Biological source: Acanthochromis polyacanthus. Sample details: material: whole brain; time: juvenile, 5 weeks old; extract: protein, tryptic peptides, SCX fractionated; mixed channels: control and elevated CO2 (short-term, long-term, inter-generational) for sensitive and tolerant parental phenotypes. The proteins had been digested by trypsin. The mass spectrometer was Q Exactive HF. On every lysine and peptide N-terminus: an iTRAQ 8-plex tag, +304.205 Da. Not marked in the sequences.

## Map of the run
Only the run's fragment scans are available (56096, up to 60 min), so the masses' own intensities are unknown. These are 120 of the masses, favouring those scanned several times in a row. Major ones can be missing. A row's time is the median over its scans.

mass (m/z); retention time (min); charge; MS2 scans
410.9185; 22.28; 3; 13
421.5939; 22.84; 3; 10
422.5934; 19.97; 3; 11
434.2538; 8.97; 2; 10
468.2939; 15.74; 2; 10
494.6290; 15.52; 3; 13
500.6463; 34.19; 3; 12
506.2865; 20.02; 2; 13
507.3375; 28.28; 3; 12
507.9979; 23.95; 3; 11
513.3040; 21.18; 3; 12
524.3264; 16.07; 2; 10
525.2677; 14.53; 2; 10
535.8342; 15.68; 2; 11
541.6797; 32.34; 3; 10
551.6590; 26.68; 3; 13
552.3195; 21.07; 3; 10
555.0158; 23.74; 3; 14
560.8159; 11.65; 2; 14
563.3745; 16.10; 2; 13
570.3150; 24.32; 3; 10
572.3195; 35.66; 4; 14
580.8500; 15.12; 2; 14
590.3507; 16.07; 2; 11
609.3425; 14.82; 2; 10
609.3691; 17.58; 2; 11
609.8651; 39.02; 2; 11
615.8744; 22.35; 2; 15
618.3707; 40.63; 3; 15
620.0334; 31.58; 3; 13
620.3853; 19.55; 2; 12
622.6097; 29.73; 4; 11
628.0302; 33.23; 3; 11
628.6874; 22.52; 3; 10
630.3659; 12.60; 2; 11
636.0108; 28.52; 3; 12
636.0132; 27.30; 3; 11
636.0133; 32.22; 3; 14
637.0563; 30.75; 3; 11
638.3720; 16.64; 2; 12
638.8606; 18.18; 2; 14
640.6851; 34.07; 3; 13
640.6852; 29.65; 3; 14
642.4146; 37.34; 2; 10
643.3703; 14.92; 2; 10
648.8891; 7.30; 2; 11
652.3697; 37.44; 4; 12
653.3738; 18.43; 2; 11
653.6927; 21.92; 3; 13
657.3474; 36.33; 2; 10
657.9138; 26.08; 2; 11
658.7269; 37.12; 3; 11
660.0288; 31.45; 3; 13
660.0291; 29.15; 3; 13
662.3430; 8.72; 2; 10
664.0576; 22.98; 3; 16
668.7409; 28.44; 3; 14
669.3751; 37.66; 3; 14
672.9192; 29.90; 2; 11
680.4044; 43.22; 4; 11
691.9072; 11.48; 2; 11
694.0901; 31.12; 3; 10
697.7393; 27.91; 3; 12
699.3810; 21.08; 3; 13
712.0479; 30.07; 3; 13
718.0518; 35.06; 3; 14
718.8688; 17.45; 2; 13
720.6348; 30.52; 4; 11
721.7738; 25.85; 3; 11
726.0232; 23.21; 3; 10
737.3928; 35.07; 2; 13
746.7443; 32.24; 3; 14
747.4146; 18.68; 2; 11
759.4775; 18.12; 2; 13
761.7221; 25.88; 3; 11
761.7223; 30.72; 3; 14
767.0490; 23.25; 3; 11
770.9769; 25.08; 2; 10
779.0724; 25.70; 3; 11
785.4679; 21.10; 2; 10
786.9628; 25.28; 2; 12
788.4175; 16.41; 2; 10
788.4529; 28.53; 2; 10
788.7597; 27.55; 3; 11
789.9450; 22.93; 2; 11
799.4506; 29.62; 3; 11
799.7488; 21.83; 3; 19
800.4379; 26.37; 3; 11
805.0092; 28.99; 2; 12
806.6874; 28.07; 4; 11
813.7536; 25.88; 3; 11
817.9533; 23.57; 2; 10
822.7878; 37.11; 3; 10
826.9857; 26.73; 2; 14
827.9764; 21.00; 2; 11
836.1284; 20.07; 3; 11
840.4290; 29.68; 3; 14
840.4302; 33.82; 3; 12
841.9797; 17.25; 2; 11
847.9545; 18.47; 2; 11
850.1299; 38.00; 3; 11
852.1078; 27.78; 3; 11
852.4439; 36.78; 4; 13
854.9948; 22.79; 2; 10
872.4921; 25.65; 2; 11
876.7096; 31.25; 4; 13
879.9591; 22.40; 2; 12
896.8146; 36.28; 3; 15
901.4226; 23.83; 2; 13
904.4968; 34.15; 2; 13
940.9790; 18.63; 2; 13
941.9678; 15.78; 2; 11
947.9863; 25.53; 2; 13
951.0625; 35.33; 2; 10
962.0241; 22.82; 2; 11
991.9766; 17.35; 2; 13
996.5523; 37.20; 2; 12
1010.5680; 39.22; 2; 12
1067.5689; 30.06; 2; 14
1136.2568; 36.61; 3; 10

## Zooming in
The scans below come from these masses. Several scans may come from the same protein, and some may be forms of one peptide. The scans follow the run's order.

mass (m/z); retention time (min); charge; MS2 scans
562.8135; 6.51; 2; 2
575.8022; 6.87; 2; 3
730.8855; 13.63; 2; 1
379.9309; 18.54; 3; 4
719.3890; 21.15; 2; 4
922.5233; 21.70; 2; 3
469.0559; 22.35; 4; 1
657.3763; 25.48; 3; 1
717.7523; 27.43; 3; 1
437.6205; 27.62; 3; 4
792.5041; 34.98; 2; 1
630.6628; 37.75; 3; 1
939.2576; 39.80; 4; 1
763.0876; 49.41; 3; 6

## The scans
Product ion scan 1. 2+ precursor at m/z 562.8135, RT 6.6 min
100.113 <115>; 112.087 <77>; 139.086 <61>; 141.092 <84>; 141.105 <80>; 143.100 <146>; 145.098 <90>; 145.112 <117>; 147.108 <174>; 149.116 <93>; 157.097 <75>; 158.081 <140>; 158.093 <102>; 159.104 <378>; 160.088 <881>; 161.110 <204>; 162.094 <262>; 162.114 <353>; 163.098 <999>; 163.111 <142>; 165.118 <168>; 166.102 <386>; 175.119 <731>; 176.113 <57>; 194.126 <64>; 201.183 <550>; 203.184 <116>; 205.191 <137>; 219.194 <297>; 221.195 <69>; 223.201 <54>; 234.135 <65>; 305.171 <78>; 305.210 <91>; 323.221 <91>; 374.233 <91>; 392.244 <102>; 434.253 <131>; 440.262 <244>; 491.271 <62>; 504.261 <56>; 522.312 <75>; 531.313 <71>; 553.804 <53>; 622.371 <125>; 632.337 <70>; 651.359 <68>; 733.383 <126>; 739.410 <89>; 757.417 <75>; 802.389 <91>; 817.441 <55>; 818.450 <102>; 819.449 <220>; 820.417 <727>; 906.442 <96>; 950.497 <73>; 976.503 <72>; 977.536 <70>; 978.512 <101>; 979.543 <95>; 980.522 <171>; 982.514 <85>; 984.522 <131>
Possible identities:
* STGTVAER - fairly confident
Protein: Importin 4 (A0A3Q1FHE3)
Explained peaks:
imm. R-NH3 112.087
y1-NH3 158.093
y1 175.119
tag ion 305.210
b1 392.244
a3 522.312
prec-H2O²⁺ 553.804
y6 632.337
b4 651.359
y7 733.383
b7 950.497

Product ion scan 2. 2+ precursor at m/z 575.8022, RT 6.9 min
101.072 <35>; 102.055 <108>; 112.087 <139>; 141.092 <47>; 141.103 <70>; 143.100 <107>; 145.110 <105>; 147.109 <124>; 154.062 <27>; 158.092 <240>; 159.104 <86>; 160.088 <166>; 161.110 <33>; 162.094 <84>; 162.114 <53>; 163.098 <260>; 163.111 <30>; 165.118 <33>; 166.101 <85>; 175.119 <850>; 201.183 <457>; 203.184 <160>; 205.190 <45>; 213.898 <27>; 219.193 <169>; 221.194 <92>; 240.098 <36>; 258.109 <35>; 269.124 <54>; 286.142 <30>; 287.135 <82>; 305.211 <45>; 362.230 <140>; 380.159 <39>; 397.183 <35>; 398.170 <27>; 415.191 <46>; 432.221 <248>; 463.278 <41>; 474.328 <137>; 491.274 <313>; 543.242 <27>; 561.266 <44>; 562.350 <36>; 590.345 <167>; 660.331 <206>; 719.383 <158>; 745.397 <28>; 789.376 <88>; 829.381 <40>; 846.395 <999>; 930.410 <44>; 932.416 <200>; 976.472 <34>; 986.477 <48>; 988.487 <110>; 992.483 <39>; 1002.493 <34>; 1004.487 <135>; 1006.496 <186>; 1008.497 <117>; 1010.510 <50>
Possible identities: unidentified

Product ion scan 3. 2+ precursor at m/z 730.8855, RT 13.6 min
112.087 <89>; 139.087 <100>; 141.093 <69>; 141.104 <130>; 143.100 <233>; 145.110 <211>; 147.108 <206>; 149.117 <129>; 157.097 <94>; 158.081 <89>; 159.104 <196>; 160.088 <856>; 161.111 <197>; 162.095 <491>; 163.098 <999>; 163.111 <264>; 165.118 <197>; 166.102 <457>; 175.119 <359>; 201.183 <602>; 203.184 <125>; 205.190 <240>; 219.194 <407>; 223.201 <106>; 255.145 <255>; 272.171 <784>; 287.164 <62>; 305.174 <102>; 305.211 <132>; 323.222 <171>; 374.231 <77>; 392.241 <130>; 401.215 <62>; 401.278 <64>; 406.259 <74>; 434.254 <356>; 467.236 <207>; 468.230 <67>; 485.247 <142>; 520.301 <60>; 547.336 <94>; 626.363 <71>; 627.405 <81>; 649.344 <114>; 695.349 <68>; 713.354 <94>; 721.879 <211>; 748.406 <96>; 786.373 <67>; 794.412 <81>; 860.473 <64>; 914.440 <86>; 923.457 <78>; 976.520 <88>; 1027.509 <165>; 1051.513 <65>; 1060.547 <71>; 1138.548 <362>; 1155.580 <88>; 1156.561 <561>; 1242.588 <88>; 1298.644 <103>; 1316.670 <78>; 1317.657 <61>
Possible identities:
* EIQNAAEEPR - confident
Protein: Ubiquitin carboxyl-terminal hydrolase 47 (A0A3Q1G976)
Explained peaks:
imm. R-NH3 112.087
y1 175.119
y2-NH3 255.145
y2 272.171
tag ion 305.211
y3 401.215
a1 406.259
b1 434.254
b2 547.336
prec-H2O²⁺ 721.879
y7 786.373
b5 860.473
y8 914.440
y9 1027.509
b7 1060.547

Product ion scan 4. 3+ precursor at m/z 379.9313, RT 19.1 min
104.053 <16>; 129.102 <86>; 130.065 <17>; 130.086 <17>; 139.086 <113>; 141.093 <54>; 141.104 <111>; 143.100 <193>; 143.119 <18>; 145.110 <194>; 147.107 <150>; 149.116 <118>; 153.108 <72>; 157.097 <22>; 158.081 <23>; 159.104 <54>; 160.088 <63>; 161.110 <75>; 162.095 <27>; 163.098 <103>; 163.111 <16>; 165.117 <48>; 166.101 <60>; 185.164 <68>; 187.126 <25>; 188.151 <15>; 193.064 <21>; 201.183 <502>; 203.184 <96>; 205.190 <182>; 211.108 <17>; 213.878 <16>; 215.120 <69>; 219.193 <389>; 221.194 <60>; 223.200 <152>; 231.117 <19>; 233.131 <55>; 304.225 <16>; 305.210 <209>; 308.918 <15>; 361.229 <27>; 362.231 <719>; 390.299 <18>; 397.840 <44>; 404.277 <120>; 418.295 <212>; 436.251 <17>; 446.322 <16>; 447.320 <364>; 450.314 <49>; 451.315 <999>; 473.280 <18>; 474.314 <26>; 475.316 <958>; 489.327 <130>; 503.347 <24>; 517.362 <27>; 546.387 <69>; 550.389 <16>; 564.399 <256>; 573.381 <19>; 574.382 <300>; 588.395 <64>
Possible identities: no confident match

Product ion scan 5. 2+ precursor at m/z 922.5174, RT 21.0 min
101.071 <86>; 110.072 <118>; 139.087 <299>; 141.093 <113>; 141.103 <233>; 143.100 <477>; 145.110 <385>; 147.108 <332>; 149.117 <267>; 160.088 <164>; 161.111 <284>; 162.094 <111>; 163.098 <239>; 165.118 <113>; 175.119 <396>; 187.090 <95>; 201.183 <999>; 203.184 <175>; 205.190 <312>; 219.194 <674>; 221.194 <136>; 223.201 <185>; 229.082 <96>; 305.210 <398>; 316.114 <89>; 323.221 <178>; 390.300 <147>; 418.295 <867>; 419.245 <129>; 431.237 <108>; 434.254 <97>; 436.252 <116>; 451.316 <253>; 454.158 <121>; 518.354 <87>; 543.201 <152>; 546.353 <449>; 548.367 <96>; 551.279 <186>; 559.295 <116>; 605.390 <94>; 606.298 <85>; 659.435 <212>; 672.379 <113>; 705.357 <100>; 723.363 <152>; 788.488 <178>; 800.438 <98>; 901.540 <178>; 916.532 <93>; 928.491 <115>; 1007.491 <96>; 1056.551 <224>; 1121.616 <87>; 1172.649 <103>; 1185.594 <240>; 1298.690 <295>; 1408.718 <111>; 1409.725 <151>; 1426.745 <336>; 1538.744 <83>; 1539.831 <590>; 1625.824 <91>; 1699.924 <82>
Possible identities:
* LQLEQQQLQQQR - confident
Protein: Mitochondrial import receptor subunit TOM22 homolog (A0A3Q1EIS3)
Explained peaks:
imm. Q 101.071
y1 175.119
tag ion 305.210
a1 390.300
b1 418.295
y3 431.237
a2 518.354
b2 546.353
y4 559.295
b3 659.435
y5 672.379
y11-NH3²⁺ 705.357
b4 788.488
y6 800.438
b5 916.532
y7 928.491
y8 1056.551
b7 1172.649
y9 1185.594
y10 1298.690
y11-H2O 1408.718
y11-NH3 1409.725
y11 1426.745

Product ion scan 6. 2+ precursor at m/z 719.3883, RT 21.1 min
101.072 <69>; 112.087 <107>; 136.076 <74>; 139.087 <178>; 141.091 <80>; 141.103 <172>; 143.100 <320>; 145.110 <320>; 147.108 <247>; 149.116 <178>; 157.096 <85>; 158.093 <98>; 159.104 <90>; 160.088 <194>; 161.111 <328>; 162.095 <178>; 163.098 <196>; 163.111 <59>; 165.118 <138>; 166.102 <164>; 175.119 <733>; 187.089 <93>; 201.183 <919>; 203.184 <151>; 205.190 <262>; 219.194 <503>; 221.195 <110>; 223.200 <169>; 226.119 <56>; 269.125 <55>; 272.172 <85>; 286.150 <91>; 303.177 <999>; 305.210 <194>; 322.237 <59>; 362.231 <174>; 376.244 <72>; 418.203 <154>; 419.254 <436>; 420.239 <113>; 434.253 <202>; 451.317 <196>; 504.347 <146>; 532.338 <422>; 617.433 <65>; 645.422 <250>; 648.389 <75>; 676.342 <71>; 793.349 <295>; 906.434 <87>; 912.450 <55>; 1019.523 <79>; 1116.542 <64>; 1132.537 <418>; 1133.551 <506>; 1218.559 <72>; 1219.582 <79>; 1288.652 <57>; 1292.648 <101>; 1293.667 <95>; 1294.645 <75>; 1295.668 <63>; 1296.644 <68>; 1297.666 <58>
Possible identities: no confident match

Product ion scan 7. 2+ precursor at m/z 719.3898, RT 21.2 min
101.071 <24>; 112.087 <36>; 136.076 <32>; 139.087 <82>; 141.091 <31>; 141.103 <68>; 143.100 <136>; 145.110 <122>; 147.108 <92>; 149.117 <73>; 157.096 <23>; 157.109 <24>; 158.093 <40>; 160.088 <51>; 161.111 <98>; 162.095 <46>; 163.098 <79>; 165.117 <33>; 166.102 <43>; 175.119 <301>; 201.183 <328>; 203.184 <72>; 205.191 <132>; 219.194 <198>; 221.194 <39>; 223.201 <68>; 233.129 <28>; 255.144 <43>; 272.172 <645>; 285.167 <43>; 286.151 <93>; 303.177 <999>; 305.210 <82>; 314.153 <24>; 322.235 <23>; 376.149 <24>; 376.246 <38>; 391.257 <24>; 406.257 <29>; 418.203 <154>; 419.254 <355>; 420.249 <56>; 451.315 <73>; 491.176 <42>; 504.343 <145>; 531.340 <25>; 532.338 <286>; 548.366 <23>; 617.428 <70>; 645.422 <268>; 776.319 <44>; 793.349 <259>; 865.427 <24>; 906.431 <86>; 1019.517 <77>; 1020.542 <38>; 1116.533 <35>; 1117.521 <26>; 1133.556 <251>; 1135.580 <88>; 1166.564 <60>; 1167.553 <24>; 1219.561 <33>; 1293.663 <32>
Possible identities: no reliable match

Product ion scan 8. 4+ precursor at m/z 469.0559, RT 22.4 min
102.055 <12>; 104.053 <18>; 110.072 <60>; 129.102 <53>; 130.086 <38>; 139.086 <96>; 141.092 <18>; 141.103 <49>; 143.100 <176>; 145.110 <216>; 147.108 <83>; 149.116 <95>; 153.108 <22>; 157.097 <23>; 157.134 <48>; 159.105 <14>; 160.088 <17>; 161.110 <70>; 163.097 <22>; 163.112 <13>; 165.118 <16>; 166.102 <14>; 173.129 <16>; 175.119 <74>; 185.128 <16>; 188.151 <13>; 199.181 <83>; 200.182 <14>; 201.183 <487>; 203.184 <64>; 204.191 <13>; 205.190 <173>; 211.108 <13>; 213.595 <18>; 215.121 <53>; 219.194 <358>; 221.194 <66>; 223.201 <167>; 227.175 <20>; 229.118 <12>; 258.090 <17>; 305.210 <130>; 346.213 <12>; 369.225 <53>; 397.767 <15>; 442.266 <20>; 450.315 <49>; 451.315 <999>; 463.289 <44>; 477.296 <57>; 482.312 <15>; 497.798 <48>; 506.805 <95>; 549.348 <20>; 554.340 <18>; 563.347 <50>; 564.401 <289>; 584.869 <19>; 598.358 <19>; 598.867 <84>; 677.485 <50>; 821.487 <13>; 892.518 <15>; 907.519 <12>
Possible identities:
* KESSRLLK - tentative
Protein: Ubiquitin carboxyl-terminal hydrolase 47 (A0A3Q1G976), if the peptide is right
Explained peaks:
imm. E 102.055
tag ion 305.210
y1 451.315
b3²⁺ 477.296
y2 564.401
b5²⁺ 598.867
y3 677.485

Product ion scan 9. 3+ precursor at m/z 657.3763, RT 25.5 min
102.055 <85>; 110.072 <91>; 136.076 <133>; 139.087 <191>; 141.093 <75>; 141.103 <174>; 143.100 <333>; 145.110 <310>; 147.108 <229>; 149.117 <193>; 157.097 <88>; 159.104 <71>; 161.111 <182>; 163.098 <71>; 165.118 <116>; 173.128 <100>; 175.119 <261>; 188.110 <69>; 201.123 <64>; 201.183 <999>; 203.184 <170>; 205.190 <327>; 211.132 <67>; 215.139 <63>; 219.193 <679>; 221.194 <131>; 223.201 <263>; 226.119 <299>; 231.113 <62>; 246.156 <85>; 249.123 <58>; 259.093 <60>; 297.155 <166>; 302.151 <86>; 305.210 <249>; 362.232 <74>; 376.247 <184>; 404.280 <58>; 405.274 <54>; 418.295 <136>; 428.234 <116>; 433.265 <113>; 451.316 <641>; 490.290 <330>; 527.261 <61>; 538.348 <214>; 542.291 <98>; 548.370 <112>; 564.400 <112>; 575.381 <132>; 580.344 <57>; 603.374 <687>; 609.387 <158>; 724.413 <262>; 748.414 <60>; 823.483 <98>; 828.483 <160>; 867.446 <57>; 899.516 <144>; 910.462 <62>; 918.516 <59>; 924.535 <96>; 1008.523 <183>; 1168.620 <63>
Possible identities: unidentified

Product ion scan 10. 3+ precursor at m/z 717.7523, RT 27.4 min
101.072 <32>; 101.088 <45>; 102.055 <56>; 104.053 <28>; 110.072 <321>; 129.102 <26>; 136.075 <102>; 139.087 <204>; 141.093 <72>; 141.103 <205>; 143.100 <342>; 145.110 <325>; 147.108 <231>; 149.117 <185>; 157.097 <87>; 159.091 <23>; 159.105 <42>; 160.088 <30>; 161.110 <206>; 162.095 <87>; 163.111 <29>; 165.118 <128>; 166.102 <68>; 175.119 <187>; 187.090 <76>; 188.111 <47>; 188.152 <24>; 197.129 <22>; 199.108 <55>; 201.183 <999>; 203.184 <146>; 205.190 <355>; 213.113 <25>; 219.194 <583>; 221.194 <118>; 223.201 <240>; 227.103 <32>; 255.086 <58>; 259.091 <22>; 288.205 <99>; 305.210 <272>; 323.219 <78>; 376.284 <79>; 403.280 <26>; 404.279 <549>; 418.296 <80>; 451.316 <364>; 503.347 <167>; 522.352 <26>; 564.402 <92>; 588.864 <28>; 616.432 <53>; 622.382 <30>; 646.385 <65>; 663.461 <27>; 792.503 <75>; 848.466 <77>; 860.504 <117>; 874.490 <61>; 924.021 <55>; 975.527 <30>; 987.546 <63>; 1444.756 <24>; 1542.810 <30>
Possible identities:
* VVIEDDRIDEVLK - confident
Protein: Calcium/calmodulin-dependent protein kinase II inhibitor 2 (A0A3Q1FTC5)
Explained peaks:
imm. E 102.055
tag ion 305.210
a1 376.284
b1 404.279
y1 451.316
b2 503.347
y2 564.402
y7²⁺ 588.864
b3 616.432
y8²⁺ 646.385
y3 663.461
y4 792.503
b5 860.504
y12²⁺ 874.490
b6 975.527

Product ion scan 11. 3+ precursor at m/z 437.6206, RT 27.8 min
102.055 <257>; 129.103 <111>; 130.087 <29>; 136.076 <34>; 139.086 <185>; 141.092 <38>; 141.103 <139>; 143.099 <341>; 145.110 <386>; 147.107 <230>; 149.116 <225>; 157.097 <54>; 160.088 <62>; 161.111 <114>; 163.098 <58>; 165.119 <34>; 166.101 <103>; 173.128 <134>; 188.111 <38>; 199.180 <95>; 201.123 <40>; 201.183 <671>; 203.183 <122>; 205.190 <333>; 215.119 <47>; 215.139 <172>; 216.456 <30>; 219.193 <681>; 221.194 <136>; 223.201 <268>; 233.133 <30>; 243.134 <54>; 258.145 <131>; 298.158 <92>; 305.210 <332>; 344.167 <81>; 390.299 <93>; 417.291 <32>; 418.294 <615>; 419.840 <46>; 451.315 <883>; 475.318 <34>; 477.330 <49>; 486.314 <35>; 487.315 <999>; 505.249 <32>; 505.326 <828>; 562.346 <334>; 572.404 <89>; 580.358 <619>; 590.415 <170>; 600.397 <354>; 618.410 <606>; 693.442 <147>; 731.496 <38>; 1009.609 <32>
Possible identities: unassigned

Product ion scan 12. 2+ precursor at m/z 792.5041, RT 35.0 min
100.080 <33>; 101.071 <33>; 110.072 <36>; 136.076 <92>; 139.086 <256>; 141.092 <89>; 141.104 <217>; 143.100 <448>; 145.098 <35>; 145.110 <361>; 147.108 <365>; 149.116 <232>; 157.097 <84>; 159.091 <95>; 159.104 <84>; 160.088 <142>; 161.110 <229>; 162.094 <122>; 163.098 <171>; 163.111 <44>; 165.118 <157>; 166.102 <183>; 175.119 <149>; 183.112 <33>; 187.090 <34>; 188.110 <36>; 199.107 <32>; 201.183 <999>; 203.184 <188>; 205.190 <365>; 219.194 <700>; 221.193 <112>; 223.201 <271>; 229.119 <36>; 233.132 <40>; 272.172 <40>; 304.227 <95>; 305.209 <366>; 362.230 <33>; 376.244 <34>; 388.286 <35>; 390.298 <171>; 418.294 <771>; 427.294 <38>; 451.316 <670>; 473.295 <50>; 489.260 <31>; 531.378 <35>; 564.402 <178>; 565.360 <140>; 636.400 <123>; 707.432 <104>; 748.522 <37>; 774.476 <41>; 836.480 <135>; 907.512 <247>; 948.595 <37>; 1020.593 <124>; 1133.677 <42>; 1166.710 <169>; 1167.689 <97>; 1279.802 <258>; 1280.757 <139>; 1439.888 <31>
Possible identities:
* IFAAEAILK - confident
Protein: Chromobox homolog 6a (A0A3Q1F233)
Explained peaks:
tag ion 305.209
a1 390.298
b1 418.294
y1 451.316
y2 564.402
b2 565.360
b3 636.400
b4 707.432
y4 748.522
b5 836.480
b6 907.512
y6 948.595
b7 1020.593
b8 1133.677
y8 1166.710

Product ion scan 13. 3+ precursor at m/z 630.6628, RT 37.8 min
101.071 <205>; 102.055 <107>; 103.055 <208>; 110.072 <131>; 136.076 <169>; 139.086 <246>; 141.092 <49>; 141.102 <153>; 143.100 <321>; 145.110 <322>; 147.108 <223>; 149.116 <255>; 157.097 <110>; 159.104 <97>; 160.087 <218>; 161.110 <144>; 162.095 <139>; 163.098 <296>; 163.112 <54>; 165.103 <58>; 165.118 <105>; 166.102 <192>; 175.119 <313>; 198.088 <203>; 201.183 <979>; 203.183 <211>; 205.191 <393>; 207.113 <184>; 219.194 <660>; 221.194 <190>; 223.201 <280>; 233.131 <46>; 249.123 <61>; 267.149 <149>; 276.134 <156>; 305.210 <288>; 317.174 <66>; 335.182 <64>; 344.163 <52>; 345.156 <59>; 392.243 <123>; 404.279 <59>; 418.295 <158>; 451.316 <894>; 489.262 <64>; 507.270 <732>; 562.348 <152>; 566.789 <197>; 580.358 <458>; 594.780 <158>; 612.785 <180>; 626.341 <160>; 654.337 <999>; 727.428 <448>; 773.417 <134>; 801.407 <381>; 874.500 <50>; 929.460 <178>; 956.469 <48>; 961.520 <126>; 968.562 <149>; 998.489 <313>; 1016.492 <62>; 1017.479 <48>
Possible identities:
* SDFFQSFFEK - fairly confident
Protein: polynucleotide adenylyltransferase (A0A3Q1F7R8)
Explained peaks:
imm. Q 101.071
imm. E 102.055
tag ion 305.210
b1 392.243
y1 451.316
b2-H2O 489.262
b2 507.270
y2-H2O 562.348
y2 580.358
a3 626.341
b3 654.337
y3 727.428
b4 801.407
y4 874.500
b5 929.460
y5 961.520
b6-H2O 998.489
b6 1016.492

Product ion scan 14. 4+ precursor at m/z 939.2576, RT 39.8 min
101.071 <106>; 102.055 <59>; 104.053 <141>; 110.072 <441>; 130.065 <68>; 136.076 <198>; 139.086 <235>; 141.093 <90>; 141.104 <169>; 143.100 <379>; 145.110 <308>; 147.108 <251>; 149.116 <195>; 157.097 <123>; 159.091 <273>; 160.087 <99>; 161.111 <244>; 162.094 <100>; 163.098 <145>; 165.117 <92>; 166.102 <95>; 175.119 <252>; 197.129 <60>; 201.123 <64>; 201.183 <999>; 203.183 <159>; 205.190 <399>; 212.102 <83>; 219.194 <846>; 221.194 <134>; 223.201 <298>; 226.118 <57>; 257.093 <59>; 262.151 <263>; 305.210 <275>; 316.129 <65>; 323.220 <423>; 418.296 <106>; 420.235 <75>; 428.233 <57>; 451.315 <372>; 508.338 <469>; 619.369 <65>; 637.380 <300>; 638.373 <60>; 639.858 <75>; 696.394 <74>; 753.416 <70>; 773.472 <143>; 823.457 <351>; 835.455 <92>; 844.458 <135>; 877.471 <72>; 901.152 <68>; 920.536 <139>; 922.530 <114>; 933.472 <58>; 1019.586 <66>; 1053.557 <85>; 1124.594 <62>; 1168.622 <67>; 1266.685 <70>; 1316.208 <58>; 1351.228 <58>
Possible identities: none found

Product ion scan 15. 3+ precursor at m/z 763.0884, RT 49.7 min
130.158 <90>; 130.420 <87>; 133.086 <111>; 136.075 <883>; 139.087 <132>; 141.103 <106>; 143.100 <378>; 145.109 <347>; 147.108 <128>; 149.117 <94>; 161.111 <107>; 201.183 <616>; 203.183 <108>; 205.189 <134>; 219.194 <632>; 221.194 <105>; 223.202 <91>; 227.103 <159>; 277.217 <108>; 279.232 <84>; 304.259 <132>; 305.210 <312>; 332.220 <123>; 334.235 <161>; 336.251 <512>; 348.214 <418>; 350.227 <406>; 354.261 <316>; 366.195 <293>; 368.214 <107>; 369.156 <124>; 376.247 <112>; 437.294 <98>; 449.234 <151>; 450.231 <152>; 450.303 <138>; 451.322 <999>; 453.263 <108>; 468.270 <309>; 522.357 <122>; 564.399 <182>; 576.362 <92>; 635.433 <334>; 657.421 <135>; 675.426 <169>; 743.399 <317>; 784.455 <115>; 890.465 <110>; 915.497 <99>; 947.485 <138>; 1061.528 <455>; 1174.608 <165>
Possible identities: not identified

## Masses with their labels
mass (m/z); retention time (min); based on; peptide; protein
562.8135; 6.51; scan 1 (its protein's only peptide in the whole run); STGTVAER; Importin 4 (A0A3Q1FHE3) (rests on one peptide)
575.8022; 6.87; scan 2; not assigned; -
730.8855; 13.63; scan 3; EIQNAAEEPR; Ubiquitin carboxyl-terminal hydrolase 47 (A0A3Q1G976)
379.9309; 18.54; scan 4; not assigned; -
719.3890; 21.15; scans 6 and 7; not assigned; -
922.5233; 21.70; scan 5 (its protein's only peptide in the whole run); LQLEQQQLQQQR; Mitochondrial import receptor subunit TOM22 homolog (A0A3Q1EIS3) (rests on one peptide)
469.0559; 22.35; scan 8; KESSRLLK (uncertain); Ubiquitin carboxyl-terminal hydrolase 47 (A0A3Q1G976), if the peptide is right
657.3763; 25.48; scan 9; not assigned; -
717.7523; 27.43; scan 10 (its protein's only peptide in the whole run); VVIEDDRIDEVLK; Calcium/calmodulin-dependent protein kinase II inhibitor 2 (A0A3Q1FTC5) (rests on one peptide)
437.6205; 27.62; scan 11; not assigned; -
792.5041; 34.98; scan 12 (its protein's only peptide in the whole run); IFAAEAILK; Chromobox homolog 6a (A0A3Q1F233) (rests on one peptide)
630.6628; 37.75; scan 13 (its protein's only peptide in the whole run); SDFFQSFFEK; polynucleotide adenylyltransferase (A0A3Q1F7R8) (rests on one peptide)
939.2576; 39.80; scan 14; not assigned; -
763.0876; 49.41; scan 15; not assigned; -